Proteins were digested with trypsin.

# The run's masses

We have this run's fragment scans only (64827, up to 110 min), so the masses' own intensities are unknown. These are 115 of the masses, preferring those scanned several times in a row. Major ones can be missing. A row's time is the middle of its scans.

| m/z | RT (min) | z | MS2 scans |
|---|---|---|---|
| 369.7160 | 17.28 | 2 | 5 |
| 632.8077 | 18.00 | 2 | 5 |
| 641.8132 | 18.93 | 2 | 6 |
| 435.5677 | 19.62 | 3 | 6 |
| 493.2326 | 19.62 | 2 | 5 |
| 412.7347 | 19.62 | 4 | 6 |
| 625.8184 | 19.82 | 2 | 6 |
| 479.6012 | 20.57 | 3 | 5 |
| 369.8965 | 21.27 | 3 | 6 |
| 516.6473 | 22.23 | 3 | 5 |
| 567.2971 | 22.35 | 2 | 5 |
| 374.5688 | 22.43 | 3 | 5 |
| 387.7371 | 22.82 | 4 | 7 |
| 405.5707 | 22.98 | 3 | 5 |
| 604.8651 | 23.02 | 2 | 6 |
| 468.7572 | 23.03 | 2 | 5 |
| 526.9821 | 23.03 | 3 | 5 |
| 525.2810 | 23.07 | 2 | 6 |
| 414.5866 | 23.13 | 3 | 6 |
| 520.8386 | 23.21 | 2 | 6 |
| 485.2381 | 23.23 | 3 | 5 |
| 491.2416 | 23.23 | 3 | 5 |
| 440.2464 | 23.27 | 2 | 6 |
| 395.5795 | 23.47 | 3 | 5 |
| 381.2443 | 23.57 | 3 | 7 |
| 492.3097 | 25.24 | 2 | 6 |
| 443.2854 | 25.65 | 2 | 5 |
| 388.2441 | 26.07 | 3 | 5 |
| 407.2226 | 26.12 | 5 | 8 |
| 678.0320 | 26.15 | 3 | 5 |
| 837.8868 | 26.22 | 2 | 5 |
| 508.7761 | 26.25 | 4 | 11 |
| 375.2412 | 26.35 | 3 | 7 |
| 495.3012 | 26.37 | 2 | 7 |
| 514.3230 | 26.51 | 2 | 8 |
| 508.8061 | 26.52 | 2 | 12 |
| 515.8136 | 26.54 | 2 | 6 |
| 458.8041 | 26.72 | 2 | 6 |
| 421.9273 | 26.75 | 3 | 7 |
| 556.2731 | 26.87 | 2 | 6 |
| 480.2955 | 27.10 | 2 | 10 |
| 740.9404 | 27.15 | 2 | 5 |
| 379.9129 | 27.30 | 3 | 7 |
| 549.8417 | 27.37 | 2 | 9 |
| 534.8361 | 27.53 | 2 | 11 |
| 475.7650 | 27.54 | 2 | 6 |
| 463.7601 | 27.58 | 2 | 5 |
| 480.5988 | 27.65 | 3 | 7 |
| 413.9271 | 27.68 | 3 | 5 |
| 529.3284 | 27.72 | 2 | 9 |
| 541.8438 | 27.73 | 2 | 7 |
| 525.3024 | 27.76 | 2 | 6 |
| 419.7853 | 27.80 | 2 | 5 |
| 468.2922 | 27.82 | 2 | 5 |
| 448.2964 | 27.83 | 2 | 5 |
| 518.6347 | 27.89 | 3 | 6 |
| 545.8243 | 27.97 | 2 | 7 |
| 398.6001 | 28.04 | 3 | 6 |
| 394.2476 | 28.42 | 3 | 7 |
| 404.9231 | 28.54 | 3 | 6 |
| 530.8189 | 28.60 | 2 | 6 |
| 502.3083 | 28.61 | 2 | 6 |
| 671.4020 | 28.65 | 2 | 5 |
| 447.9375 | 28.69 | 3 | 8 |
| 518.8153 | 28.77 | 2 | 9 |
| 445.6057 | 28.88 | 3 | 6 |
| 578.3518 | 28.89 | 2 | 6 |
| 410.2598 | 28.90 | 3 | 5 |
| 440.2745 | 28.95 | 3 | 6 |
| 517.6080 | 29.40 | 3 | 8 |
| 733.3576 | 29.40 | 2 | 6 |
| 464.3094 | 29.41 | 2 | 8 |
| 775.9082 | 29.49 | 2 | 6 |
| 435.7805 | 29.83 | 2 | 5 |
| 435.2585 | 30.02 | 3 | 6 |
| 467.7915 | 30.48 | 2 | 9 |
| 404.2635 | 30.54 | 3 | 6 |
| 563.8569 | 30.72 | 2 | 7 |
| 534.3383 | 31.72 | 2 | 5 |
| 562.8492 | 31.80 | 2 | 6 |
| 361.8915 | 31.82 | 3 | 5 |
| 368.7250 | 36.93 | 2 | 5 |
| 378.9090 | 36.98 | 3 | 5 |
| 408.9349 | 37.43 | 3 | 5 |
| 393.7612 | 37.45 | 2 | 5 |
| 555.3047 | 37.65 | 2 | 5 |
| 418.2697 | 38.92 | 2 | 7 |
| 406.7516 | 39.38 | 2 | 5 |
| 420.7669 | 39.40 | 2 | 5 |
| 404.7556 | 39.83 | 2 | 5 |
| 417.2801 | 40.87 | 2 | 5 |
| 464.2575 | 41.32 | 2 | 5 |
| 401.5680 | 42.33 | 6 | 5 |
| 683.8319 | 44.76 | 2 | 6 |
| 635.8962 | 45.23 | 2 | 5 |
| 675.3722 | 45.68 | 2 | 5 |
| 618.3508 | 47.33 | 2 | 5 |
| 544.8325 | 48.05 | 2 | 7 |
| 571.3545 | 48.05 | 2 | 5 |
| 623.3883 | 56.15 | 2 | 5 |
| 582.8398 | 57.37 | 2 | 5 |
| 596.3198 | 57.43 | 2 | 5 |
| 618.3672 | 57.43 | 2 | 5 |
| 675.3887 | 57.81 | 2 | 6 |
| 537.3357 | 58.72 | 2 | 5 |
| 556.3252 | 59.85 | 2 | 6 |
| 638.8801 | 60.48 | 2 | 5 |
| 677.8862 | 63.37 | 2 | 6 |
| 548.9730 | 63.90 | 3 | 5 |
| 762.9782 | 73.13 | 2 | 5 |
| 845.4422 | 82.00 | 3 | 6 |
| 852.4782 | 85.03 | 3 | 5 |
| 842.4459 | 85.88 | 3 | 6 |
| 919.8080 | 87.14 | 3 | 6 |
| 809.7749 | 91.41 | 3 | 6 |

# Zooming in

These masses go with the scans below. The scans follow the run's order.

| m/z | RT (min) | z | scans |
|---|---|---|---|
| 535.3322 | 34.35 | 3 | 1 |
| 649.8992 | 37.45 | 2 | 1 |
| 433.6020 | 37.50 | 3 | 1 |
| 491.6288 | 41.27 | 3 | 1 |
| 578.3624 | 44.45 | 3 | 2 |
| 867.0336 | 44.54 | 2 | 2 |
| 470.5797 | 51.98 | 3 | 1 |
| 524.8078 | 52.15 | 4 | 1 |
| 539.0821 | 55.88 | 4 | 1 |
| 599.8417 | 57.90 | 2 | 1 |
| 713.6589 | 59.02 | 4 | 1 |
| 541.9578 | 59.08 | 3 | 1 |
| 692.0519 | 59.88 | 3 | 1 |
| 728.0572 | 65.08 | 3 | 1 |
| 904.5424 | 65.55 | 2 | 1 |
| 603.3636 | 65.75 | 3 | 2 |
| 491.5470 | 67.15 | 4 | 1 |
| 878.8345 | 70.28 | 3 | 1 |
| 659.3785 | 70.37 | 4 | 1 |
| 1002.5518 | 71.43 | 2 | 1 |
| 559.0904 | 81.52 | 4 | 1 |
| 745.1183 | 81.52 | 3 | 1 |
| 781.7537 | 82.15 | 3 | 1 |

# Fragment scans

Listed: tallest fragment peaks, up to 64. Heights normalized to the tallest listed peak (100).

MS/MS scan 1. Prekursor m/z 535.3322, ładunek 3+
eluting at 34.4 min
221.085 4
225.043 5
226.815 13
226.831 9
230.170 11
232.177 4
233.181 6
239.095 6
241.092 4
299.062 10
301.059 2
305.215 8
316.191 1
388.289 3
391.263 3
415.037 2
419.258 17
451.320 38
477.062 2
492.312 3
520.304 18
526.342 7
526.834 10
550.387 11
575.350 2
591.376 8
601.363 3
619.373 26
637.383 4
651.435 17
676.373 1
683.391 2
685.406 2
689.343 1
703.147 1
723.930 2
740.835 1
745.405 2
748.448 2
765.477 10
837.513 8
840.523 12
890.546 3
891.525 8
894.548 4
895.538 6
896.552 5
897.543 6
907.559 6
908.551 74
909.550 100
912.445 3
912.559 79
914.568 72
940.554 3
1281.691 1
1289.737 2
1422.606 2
Best hit: no confident match

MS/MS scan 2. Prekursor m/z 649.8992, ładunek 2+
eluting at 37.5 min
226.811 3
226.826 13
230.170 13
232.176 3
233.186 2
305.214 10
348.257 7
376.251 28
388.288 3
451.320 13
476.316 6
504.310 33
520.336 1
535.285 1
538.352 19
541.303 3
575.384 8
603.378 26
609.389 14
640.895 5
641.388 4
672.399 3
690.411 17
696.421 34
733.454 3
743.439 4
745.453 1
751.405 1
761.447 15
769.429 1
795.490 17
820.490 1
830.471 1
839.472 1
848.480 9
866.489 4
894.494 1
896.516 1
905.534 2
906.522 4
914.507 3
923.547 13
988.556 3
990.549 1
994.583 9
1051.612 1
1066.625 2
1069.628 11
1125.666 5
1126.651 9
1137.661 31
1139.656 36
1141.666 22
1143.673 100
Best hit: [TMTpro]-AQVSASK[TMTpro]
Estimated confidence: almost certain
Alternatives: none close
Assigned peaks: {"y4": 696.421, "b2": 504.310, "b1": 376.251, "b3": 603.378, "y2": 538.352, "b4": 690.411, "y5": 795.490, "b5": 761.447, "y3": 609.389, "y1": 451.320, "y6": 923.547, "whole tag": 305.214, "b6": 848.480, "a3": 575.384, "a1": 348.257, "a2": 476.316, "p-H2O²⁺": 640.895, "b5-H2O": 743.439, "y6-NH3": 906.522, "p-NH3²⁺": 641.388, "b4-H2O": 672.399, "a5": 733.454, "y6-H2O": 905.534, "a6": 820.490, "b6-H2O": 830.471}

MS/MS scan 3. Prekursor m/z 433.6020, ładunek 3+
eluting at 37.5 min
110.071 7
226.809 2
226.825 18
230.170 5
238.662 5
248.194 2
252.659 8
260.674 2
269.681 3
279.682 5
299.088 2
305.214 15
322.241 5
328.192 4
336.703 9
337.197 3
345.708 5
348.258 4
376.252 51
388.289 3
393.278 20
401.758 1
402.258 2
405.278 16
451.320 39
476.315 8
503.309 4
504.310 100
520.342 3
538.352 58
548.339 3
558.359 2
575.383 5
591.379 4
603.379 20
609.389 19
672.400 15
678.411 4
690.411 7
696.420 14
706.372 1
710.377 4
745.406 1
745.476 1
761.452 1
Same neutral mass as scan 2, in a different charge state and at about the same time. Recurring here: that scan's b2, b3, b4, b5, y1, y2, y3 and y4.
Best hit: [TMTpro]-AQVSASK[TMTpro]
Estimated confidence: almost certain
Alternatives: none close
Assigned peaks: {"b2": 504.310, "y2": 538.352, "b1": 376.252, "y1": 451.320, "b3": 603.379, "y3": 609.389, "whole tag": 305.214, "b4-H2O": 672.400, "y4": 696.420, "a2": 476.315, "b4": 690.411, "a3": 575.383, "y3-H2O": 591.379, "y4-H2O": 678.411, "a1": 348.258, "y2²⁺": 269.681, "y2-H2O": 520.342, "y2-H2O²⁺": 260.674, "b5": 761.452}

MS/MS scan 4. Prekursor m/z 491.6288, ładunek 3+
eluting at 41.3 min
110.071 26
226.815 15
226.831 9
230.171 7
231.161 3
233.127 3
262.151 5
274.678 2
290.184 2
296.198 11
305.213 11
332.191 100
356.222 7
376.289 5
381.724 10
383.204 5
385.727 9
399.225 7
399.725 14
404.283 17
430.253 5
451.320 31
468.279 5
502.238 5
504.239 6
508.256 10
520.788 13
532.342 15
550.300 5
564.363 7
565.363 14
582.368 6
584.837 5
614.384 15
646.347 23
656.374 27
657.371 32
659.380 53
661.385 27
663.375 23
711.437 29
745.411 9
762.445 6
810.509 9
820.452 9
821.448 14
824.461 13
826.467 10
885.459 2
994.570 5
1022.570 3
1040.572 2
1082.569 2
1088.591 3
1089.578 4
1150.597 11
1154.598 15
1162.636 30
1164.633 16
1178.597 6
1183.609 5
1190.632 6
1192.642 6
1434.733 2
Best hit: [TMTpro]-RSDVPYK[TMTpro]
Estimated confidence: almost certain
Alternatives: none close
Assigned peaks: {"b3²⁺": 332.191, "y1": 451.320, "y3": 711.437, "b3": 663.375, "b3-NH3": 646.347, "y2": 614.384, "whole tag": 305.213, "b4²⁺": 381.724, "y4": 810.509, "b4-NH3": 745.411, "y3²⁺": 356.222, "b4": 762.445, "a6": 994.570, "b5²⁺": 430.253, "b1²⁺": 231.161, "b6": 1022.570, "b2²⁺": 274.678}

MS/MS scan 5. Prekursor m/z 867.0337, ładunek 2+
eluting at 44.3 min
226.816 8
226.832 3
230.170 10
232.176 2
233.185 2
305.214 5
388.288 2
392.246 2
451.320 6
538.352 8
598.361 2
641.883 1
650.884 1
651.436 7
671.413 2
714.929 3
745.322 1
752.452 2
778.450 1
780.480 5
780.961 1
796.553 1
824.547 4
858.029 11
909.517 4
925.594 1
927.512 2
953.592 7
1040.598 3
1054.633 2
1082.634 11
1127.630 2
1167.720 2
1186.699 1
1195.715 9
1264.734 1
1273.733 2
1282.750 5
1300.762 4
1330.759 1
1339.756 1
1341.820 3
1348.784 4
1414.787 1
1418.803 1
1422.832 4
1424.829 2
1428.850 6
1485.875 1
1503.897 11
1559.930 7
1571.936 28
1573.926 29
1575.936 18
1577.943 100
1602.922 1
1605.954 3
Best hit: [TMTpro]-SK[TMTpro]EELSK[TMTpro]
Estimated confidence: highly likely
Alternatives: none close
Assigned peaks: {"b4": 1082.634, "p-H2O²⁺": 858.029, "b5": 1195.715, "y2": 538.352, "b3": 953.592, "y3": 651.436, "y1": 451.320, "y4": 780.480, "whole tag": 305.214, "b6": 1282.750, "b2": 824.547, "y5": 909.517, "y6": 1341.820, "y6²⁺": 671.413, "b1": 392.246, "a5": 1167.720, "a4": 1054.633, "b5²⁺": 598.361, "b6²⁺": 641.883, "a2": 796.553, "a3": 925.594, "b6-H2O": 1264.734}

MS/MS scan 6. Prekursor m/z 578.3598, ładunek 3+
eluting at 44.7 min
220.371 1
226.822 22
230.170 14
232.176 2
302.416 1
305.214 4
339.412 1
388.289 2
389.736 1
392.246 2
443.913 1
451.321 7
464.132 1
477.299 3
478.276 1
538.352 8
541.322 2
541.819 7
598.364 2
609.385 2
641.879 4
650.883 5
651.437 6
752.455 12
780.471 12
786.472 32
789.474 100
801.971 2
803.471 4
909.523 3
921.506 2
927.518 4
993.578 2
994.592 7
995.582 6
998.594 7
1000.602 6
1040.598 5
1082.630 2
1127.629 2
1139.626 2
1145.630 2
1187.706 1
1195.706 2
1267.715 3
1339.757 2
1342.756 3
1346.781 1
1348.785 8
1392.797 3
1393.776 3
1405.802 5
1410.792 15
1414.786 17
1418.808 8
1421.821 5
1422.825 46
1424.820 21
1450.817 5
Same neutral mass as scan 5, in a different charge state and at about the same time. Shared peaks include that scan's b5, b5²⁺, b6²⁺, y1, y2, y3, y4 and y5.
Best hit: [TMTpro]-SK[TMTpro]EELSK[TMTpro]
Estimated confidence: highly likely
Alternatives: none close
Assigned peaks: {"y4": 780.471, "y2": 538.352, "b4²⁺": 541.819, "y1": 451.321, "y3": 651.437, "whole tag": 305.214, "b6²⁺": 641.879, "b3²⁺": 477.299, "y5": 909.523, "b5²⁺": 598.364, "b4": 1082.630, "b1": 392.246, "b5": 1195.706}

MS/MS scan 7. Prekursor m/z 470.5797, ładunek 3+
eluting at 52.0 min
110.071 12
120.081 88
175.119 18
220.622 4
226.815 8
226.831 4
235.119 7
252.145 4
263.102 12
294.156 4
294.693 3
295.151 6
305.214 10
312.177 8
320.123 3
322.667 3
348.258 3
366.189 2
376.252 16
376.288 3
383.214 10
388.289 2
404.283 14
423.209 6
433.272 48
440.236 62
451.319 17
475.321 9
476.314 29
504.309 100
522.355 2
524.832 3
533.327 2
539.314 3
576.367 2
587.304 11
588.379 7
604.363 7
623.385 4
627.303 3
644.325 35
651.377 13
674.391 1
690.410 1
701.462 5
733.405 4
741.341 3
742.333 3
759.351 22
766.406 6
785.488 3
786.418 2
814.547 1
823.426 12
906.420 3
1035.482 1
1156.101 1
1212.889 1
Best hit: [TMTpro]-AGAFDGFGAHR
Estimated confidence: almost certain
Alternatives: none close
Assigned peaks: {"b3": 504.309, "immonium F": 120.081, "y4": 440.236, "b2": 433.272, "y6": 644.325, "a3": 476.314, "y7": 759.351, "y1": 175.119, "b1": 376.252, "b4": 651.377, "b6": 823.426, "immonium H": 110.071, "int(FD)": 263.102, "y5": 587.304, "whole tag": 305.214, "y3": 383.214, "y2": 312.177, "y2-NH3": 295.151, "y4-NH3": 423.209, "b5": 766.406, "a4": 623.385, "y5²⁺": 294.156, "y4²⁺": 220.622, "y6-NH3": 627.303, "y7-H2O": 741.341, "y6²⁺": 322.667, "a1": 348.258, "y7-NH3": 742.333, "y8": 906.420, "int(FDG)": 320.123, "y3-NH3": 366.189}
Another precursor seems to contribute: [TMTpro]-VAEETPHLIHK[TMTpro] (4+), giving y1 451.319, b2 475.321, y2 588.379, b3 604.363, y3 701.462, b4 733.405, y4 814.547

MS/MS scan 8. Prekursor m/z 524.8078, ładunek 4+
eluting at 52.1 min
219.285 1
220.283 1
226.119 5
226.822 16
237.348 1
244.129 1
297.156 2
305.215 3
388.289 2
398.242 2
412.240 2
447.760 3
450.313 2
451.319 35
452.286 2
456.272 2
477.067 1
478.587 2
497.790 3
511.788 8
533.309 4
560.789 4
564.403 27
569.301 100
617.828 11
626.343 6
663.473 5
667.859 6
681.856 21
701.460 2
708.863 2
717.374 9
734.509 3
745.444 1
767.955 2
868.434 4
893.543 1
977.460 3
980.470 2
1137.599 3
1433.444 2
Best hit: [TMTpro]-RAQYAQDPQAVLK[TMTpro]
Estimated confidence: almost certain
Alternatives: none close
Assigned peaks: {"b7²⁺": 569.301, "y1": 451.319, "y2": 564.403, "b9²⁺": 681.856, "b8²⁺": 617.828, "b10²⁺": 717.374, "b6²⁺": 511.788, "int(PQ)": 226.119, "y3": 663.473, "b7-NH3²⁺": 560.789, "whole tag": 305.215, "b5²⁺": 447.760, "y4": 734.509, "b7": 1137.599, "b10-NH3²⁺": 708.863, "b4²⁺": 412.240, "int(PQA)": 297.156}

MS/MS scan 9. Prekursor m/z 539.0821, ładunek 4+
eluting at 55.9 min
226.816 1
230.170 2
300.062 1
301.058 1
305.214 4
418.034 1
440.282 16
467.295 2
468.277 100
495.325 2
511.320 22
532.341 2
Best hit: [TMTpro]-VQPQVADDK[TMTpro]LK[TMTpro]
Estimated confidence: about even
Alternatives: none close
Assigned peaks: {"whole tag": 305.214, "b2": 532.341}

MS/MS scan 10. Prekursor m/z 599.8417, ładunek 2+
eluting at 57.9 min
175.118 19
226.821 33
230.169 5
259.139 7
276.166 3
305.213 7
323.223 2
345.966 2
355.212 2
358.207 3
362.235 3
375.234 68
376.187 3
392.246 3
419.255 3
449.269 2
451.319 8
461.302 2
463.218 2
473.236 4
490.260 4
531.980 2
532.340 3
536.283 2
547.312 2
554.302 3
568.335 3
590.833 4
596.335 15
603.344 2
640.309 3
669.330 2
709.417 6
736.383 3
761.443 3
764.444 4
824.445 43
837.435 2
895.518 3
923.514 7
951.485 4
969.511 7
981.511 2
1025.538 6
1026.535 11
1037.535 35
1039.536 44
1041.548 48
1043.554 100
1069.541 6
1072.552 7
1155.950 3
Best hit: [TMTpro]-GSFIDVTR
Estimated confidence: almost certain
Alternatives: none close
Assigned peaks: {"y3": 375.234, "b5": 824.445, "y1": 175.118, "b3": 596.335, "y2-NH3": 259.139, "whole tag": 305.213, "b6": 923.514, "b4": 709.417, "p-H2O²⁺": 590.833, "y4": 490.260, "y4-NH3": 473.236, "y3-NH3": 358.207, "int(FID)": 376.187, "y2": 276.166, "a3": 568.335, "b1": 362.235, "a6": 895.518, "b2": 449.269, "int(SFID)": 463.218, "y5": 603.344}

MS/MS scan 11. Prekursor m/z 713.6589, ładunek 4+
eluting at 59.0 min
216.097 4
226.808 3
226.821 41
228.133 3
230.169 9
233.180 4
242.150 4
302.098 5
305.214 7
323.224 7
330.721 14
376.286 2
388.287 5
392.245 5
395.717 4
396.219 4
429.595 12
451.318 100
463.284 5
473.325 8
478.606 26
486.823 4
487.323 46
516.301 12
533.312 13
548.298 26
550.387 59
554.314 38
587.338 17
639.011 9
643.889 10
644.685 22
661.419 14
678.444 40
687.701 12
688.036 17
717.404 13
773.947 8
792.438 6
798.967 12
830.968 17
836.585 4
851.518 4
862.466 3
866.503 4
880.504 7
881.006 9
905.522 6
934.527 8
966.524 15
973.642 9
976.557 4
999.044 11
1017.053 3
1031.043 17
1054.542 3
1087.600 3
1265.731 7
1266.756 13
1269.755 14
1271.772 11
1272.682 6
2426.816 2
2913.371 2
Best hit: [TMTpro]-VK[TMTpro]HPSEM[Oxidation]LNVGDEIQVK[TMTpro]
Estimated confidence: almost certain
Alternatives: none close
Assigned peaks: {"y1": 451.318, "y2": 550.387, "b3²⁺": 487.323, "y3": 678.444, "b9³⁺": 554.314, "b7³⁺": 478.606, "b12³⁺": 644.685, "b10³⁺": 587.338, "b13³⁺ 13C": 688.036, "b13²⁺": 1031.043, "b9²⁺": 830.968, "b12²⁺": 966.524, "y3-NH3": 661.419, "b7²⁺": 717.404, "b6³⁺": 429.595, "b8³⁺": 516.301, "b13³⁺": 687.701, "b6²⁺": 643.889, "b10²⁺ 13C": 881.006, "b3": 973.642, "b8²⁺": 773.947, "whole tag": 305.214, "b10²⁺": 880.504, "int(GDE)": 302.098, "int(IQ)": 242.150, "b2": 836.585, "int(LN)": 228.133, "a1": 376.286}
Another precursor seems to contribute: [TMTpro]-SAIESIAK[TMTpro] (2+), giving b2 463.284, b5 792.438, y5 851.518, b6 905.522, b7 976.557

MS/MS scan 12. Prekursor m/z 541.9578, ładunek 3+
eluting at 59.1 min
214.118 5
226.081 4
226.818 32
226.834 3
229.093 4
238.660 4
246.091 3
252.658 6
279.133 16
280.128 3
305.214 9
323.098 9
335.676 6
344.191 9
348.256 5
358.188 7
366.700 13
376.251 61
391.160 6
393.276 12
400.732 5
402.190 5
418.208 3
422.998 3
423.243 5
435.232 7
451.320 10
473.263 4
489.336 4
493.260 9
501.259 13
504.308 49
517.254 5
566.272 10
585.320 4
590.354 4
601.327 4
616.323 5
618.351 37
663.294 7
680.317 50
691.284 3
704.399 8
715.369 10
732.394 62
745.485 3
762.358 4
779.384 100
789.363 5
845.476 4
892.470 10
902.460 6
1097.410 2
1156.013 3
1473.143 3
Best hit: [TMTpro]-AQNNIVNMRPY
Estimated confidence: almost certain
Alternatives: none close
Assigned peaks: {"y6": 779.384, "b4": 732.394, "b1": 376.251, "y5": 680.317, "b2": 504.308, "b3": 618.351, "y2": 279.133, "int(VNMR)": 501.259, "y4": 566.272, "b4-NH3": 715.369, "y7": 892.470, "whole tag": 305.214, "a4": 704.399, "y5-NH3": 663.294, "y3": 435.232, "int(NMR)": 402.190, "a1": 348.256, "int(VN)": 214.118, "b3-NH3": 601.327, "b5": 845.476, "y6-NH3": 762.358, "a3": 590.354, "int(NN)": 229.093, "int(NM)": 246.091, "y3-NH3": 418.208}

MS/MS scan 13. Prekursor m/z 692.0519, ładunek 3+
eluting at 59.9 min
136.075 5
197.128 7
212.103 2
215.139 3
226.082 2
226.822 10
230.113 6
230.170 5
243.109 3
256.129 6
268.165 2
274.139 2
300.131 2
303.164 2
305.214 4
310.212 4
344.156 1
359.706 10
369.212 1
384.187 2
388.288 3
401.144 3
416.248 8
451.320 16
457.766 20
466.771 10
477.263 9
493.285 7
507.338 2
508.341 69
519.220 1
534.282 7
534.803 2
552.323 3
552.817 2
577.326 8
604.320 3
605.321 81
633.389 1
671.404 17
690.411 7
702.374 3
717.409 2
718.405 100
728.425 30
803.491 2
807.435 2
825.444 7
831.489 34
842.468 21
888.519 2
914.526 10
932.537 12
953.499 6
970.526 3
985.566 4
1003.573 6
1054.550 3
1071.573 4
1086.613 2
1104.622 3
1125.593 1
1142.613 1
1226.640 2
Best hit: [TMTpro]-GDGAILTATQNGYGK[TMTpro]
Estimated confidence: almost certain
Alternatives: none close
Assigned peaks: {"b5": 718.405, "b4": 605.321, "y2": 508.341, "b6": 831.489, "y4": 728.425, "y5": 842.468, "y3": 671.404, "y1": 451.320, "b7": 932.537, "b7-H2O": 914.526, "b2": 477.263, "a4": 577.326, "y5-NH3": 825.444, "b3": 534.282, "a5": 690.411, "int(LT-H2O)": 197.128, "int(TQ)": 230.113, "b8": 1003.573, "int(TAT-H2O)": 256.129, "y6-NH3": 953.499, "immonium Y": 136.075, "whole tag": 305.214, "b8-H2O": 985.566, "y7": 1071.573, "y6": 970.526, "y7-NH3": 1054.550, "int(LT)": 215.139, "b9": 1104.622, "int(QN)": 243.109, "int(QNG)": 300.131, "b9-H2O": 1086.613, "int(TAT)": 274.139, "a6": 803.491, "y9-NH3": 1226.640, "int(TQ-H2O)": 212.103, "int(TQN)": 344.156, "y8-NH3": 1125.593, "y8": 1142.613}

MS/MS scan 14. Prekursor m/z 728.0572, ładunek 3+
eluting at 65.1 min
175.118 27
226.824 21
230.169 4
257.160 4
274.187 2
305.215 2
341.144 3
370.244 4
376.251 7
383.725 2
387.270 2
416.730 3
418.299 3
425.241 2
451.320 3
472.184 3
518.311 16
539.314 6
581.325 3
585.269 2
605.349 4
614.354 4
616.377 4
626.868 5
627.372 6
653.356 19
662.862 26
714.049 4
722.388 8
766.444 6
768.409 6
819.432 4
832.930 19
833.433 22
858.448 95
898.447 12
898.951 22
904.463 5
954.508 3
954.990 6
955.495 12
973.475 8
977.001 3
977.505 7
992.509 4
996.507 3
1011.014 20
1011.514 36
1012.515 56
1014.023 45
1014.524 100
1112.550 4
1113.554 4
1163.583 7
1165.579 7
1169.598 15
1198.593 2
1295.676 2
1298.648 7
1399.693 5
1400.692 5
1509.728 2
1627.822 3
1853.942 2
Best hit: [TMTpro]-AYNLTSVRDPNEMLVR
Estimated confidence: almost certain
Alternatives: none close
Assigned peaks: {"y7": 858.448, "y1": 175.118, "b9²⁺": 662.862, "b13²⁺ 13C": 898.951, "b12²⁺ 13C": 833.433, "b12²⁺": 832.930, "b3": 653.356, "y4": 518.311, "b13²⁺": 898.447, "b14²⁺ 13C": 955.495, "y8": 973.475, "p-NH3³⁺": 722.388, "b1": 376.251, "y11-NH3": 1298.648, "b4": 766.444, "b11²⁺": 768.409, "b2": 539.314, "b14²⁺": 954.990, "y12-NH3": 1399.693, "y12-NH3 13C": 1400.692, "y2-NH3": 257.160, "y9-NH3 13C": 1113.554, "y9-NH3": 1112.550, "b8²⁺": 605.349, "y3-NH3": 370.244, "int(PNE)": 341.144, "int(PNEM)": 472.184, "whole tag": 305.215, "y2": 274.187, "y3": 387.270, "int(PNEML)": 585.269}

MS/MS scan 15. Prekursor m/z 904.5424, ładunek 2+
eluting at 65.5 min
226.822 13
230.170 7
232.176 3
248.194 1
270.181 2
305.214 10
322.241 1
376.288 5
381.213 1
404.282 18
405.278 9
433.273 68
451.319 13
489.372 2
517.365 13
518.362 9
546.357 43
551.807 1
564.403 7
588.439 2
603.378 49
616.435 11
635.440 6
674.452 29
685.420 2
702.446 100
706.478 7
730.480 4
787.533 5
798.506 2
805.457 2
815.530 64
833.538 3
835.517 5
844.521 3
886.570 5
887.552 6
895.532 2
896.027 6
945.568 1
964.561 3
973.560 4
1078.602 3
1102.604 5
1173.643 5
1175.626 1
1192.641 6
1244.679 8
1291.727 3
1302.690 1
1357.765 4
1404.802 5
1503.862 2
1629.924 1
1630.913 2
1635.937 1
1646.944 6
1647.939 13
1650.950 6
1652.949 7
Best hit: [TMTpro]-VLVNNEEAALK[TMTpro]
Estimated confidence: almost certain
Alternatives: none close
Assigned peaks: {"b1": 404.282, "b2": 517.365, "y1": 451.319, "b3": 616.435, "whole tag": 305.214, "b9": 1244.679, "y2": 564.403, "y4": 706.478, "p-NH3²⁺": 896.027, "y3": 635.440, "y8": 1192.641, "b8": 1173.643, "a1": 376.288, "y10": 1404.802, "y5": 835.517, "b7": 1102.604, "b10": 1357.765, "b6": 973.560, "b4": 730.480, "y7": 1078.602, "y9": 1291.727, "b5": 844.521, "y6": 964.561, "a3": 588.439, "a2": 489.372, "p-H2O²⁺": 895.532, "y8-NH3": 1175.626, "a6": 945.568}

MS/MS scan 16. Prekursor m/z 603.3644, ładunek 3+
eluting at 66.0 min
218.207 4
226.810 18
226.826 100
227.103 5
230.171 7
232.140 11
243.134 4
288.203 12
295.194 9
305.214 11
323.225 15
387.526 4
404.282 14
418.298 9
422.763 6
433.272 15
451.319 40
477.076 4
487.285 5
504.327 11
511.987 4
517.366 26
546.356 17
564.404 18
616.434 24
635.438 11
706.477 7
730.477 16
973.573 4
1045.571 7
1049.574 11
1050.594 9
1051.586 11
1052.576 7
Same neutral mass as scan 15, at another charge and at about the same time. Recurring here: that scan's b1, b2, b3, b4, y1, y2, y3 and y4.
Best hit: [TMTpro]-VLVNNEEAALK[TMTpro]
Estimated confidence: almost certain
Alternatives: none close
Assigned peaks: {"y1": 451.319, "b2": 517.366, "b3": 616.434, "y2": 564.404, "b4": 730.477, "b1": 404.282, "y3": 635.438, "whole tag": 305.214, "y4": 706.477}

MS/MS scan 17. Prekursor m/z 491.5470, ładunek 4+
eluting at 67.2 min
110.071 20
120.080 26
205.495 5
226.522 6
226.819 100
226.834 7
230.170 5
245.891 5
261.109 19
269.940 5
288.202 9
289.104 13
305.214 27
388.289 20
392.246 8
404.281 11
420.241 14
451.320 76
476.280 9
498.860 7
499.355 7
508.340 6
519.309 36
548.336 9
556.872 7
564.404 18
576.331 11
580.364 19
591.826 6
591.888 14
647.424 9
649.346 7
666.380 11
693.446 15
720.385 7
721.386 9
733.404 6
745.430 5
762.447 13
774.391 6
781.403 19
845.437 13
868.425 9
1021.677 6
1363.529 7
Best hit: [TMTpro]-VDFDADK[TMTpro]LK[TMTpro]
Estimated confidence: almost certain
Alternatives: none close
Assigned peaks: {"y1": 451.320, "b2": 519.309, "whole tag": 305.214, "immonium F": 120.080, "b4": 781.403, "y2": 564.404, "y5²⁺": 591.888, "b3": 666.380, "b1": 404.281, "y3²⁺": 498.860}

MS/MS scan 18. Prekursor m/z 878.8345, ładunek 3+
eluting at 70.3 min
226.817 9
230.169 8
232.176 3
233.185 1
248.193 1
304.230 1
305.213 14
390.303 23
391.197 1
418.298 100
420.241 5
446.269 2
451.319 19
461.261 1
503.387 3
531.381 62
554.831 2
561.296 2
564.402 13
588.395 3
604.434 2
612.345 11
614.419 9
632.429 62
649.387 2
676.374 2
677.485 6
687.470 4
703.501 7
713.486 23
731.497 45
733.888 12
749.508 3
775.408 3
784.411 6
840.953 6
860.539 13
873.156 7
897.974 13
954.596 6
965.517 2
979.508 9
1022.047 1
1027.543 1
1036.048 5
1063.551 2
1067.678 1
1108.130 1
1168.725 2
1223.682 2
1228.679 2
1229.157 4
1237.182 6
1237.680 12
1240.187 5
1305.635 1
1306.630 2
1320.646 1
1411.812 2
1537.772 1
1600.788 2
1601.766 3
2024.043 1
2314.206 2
Best hit: [TMTpro]-DQK[TMTpro]QDQDTLNYLIK[TMTpro]
Estimated confidence: almost certain
Alternatives: none close
Assigned peaks: {"y1": 451.319, "whole tag": 305.213, "b10²⁺": 897.974, "y2": 564.402, "b7²⁺": 733.888, "b5²⁺": 612.345, "b11²⁺": 979.508, "p-NH3³⁺": 873.156, "y3": 677.485, "y5": 954.596, "b8²⁺": 784.411, "b9²⁺": 840.953, "b12²⁺": 1036.048, "b1": 420.241, "b8-H2O²⁺": 775.408, "b6²⁺": 676.374, "y9": 1411.812, "b5": 1223.682, "y7": 1168.725, "b4²⁺": 554.831, "y13²⁺": 1108.130, "b12-NH3²⁺": 1027.543, "y6": 1067.678, "int(LNY)": 391.197}

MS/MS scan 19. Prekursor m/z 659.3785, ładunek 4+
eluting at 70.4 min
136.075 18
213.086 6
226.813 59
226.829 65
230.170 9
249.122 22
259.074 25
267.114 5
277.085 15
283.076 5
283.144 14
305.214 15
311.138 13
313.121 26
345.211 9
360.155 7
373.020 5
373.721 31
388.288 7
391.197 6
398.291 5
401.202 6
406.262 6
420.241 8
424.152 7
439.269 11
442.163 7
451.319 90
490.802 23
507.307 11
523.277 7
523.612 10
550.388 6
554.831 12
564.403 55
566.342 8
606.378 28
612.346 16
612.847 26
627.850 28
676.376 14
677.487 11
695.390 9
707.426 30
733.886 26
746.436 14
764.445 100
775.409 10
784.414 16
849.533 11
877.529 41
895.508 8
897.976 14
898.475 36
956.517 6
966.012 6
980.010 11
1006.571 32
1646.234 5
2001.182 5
Same neutral mass as scan 18, in a different charge state and at about the same time. Recurring here: scan 18's b5²⁺, b6²⁺, b7²⁺, b8²⁺, b10²⁺, y1, y2 and y3.
Best hit: [TMTpro]-DQK[TMTpro]QDQDTLNYLIK[TMTpro]
Estimated confidence: almost certain
Alternatives: none close
Assigned peaks: {"y1": 451.319, "y2": 564.403, "b7²⁺": 733.886, "b3²⁺": 490.802, "immonium Y": 136.075, "b8²⁺": 784.414, "b5²⁺": 612.346, "whole tag": 305.214, "b10²⁺": 897.976, "b6²⁺": 676.376, "b4²⁺": 554.831, "y3": 677.487, "b8-H2O²⁺": 775.409, "b1": 420.241, "int(LNY)": 391.197}

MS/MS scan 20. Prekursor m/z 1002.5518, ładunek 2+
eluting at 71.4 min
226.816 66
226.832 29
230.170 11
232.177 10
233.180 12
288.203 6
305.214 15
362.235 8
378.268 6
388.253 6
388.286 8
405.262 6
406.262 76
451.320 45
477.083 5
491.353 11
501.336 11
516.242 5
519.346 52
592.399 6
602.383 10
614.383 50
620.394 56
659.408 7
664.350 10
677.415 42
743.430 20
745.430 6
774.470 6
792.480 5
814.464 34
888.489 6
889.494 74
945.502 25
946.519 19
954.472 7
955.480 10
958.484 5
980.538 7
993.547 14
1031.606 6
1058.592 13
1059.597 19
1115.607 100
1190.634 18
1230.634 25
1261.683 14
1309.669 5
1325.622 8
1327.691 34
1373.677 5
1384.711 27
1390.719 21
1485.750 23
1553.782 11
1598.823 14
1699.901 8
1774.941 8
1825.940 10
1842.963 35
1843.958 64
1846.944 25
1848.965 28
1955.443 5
Best hit: [TMTpro]-TITGPN[Deamidated]GLMAEYK[TMTpro]
Estimated confidence: almost certain
Alternatives: none close
Assigned peaks: {"y7": 1115.607, "b1": 406.262, "b6": 889.494, "b3": 620.394, "b2": 519.346, "y2": 614.383, "y1": 451.320, "b4": 677.415, "y9": 1327.691, "y4": 814.464, "y10": 1384.711, "y5": 945.502, "y8": 1230.634, "y11": 1485.750, "b11": 1390.719, "y3": 743.430, "b8": 1059.597, "b7": 946.519, "b9": 1190.634, "whole tag": 305.214, "y12": 1598.823, "p-H2O²⁺": 993.547, "b10": 1261.683, "y6": 1058.592, "b2-H2O": 501.336, "b12": 1553.782, "a2": 491.353, "b3-H2O": 602.383, "y9²⁺": 664.350, "b4-H2O": 659.408, "a1": 378.268, "a3": 592.399, "b5": 774.470, "a8": 1031.606, "y9-H2O": 1309.669}

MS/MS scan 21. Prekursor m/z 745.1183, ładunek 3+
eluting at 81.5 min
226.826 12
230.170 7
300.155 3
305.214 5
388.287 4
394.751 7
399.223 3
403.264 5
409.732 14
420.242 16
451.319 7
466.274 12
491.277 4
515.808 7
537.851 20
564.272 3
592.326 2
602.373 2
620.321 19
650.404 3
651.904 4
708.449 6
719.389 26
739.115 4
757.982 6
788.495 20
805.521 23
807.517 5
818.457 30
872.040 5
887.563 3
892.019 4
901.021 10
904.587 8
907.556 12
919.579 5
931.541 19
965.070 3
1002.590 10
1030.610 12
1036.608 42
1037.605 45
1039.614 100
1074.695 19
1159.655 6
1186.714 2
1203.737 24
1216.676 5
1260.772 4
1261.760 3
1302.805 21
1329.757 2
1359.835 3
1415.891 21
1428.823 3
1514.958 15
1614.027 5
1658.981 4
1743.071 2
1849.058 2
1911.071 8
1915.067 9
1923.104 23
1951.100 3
Best hit: [TMTpro]-DAEVVLVEGLVPTRK[TMTpro]
Estimated confidence: almost certain
Alternatives: none close
Assigned peaks: {"b5": 818.457, "b4": 719.389, "y8": 1203.737, "y4": 805.521, "y9": 1302.805, "y10": 1415.891, "y7²⁺": 537.851, "y4-NH3": 788.495, "y7": 1074.695, "b6": 931.541, "b3": 620.321, "b1": 420.242, "y11": 1514.958, "y14²⁺": 907.556, "b7": 1030.610, "y5": 904.587, "y1": 451.319, "y4-NH3²⁺": 394.751, "y10²⁺": 708.449, "y11²⁺": 757.982, "b8": 1159.655, "y12²⁺": 807.517, "y12": 1614.027, "b9": 1216.676, "y4²⁺": 403.264, "whole tag": 305.214, "y13²⁺": 872.040, "p-H2O³⁺": 739.115, "b14²⁺": 892.019, "y9²⁺": 651.904, "b2": 491.277, "int(AEVV)": 399.223, "int(AEV)": 300.155, "y5-NH3": 887.563, "b11": 1428.823, "y13": 1743.071, "b10": 1329.757, "y8-NH3": 1186.714, "y8²⁺": 602.373, "a3": 592.326}

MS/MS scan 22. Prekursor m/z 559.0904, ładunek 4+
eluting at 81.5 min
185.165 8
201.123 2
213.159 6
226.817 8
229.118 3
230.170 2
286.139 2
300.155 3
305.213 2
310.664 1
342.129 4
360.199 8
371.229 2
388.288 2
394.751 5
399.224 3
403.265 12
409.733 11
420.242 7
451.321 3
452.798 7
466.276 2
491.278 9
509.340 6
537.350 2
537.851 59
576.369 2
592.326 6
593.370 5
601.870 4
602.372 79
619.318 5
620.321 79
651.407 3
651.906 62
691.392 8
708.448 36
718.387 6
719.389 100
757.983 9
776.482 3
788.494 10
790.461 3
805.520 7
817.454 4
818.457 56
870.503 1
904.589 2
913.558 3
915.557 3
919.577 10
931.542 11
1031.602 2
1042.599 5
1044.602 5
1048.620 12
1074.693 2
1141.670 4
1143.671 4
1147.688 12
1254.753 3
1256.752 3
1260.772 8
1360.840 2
Same neutral mass as scan 21, in a different charge state and at about the same time. Shared peaks include that scan's y4²⁺, y5, y7, y7²⁺, y8²⁺, y9²⁺, y10²⁺ and y11²⁺.
Best hit: [TMTpro]-DAEVVLVEGLVPTRK[TMTpro]
Estimated confidence: almost certain
Alternatives: none close
Assigned peaks: {"b4": 719.389, "b3": 620.321, "y8²⁺": 602.372, "y9²⁺": 651.906, "y7²⁺": 537.851, "b5": 818.457, "y10²⁺": 708.448, "y4²⁺": 403.265, "b6": 931.542, "y4-NH3": 788.494, "b2": 491.278, "y11²⁺": 757.983, "a4": 691.392, "int(VL-CO)": 185.165, "y5²⁺": 452.798, "b1": 420.242, "y4": 805.520, "int(VL)": 213.159, "y6²⁺": 509.340, "a3": 592.326, "y4-NH3²⁺": 394.751, "y8-H2O²⁺": 593.370, "y1": 451.321, "int(EV)": 229.118, "int(AEVV)": 399.224, "int(AEV)": 300.155, "a5": 790.461, "int(VEG)": 286.139, "int(EV-CO)": 201.123, "whole tag": 305.213, "y7": 1074.693, "y5": 904.589}

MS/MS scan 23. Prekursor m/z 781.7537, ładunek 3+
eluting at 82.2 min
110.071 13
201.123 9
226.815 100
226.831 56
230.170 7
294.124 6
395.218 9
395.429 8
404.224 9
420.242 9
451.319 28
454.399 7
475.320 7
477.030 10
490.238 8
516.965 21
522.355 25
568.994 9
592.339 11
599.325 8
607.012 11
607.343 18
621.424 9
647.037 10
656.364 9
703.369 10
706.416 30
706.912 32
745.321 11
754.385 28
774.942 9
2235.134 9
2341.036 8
Best hit: no reliable match

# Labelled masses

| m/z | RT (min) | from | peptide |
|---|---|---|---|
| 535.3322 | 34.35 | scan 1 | unassigned |
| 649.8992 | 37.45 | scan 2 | [TMTpro]-AQVSASK[TMTpro] |
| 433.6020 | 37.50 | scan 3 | [TMTpro]-AQVSASK[TMTpro] |
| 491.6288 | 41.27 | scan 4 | [TMTpro]-RSDVPYK[TMTpro] |
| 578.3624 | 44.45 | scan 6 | [TMTpro]-SK[TMTpro]EELSK[TMTpro] |
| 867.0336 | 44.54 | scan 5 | [TMTpro]-SK[TMTpro]EELSK[TMTpro] |
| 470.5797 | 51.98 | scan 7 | [TMTpro]-AGAFDGFGAHR |
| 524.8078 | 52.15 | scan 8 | [TMTpro]-RAQYAQDPQAVLK[TMTpro] |
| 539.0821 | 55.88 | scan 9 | [TMTpro]-VQPQVADDK[TMTpro]LK[TMTpro] (uncertain) |
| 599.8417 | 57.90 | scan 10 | [TMTpro]-GSFIDVTR |
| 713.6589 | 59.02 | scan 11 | [TMTpro]-VK[TMTpro]HPSEM[Oxidation]LNVGDEIQVK[TMTpro] |
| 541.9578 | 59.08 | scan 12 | [TMTpro]-AQNNIVNMRPY |
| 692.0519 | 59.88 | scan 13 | [TMTpro]-GDGAILTATQNGYGK[TMTpro] |
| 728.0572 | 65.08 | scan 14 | [TMTpro]-AYNLTSVRDPNEMLVR |
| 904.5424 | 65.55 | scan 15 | [TMTpro]-VLVNNEEAALK[TMTpro] |
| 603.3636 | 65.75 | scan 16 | [TMTpro]-VLVNNEEAALK[TMTpro] |
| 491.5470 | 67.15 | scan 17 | [TMTpro]-VDFDADK[TMTpro]LK[TMTpro] |
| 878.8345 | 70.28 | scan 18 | [TMTpro]-DQK[TMTpro]QDQDTLNYLIK[TMTpro] |
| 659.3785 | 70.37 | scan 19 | [TMTpro]-DQK[TMTpro]QDQDTLNYLIK[TMTpro] |
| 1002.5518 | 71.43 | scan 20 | [TMTpro]-TITGPN[Deamidated]GLMAEYK[TMTpro] |
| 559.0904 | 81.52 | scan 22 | [TMTpro]-DAEVVLVEGLVPTRK[TMTpro] |
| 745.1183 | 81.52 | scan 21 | [TMTpro]-DAEVVLVEGLVPTRK[TMTpro] |
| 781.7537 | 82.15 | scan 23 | unassigned |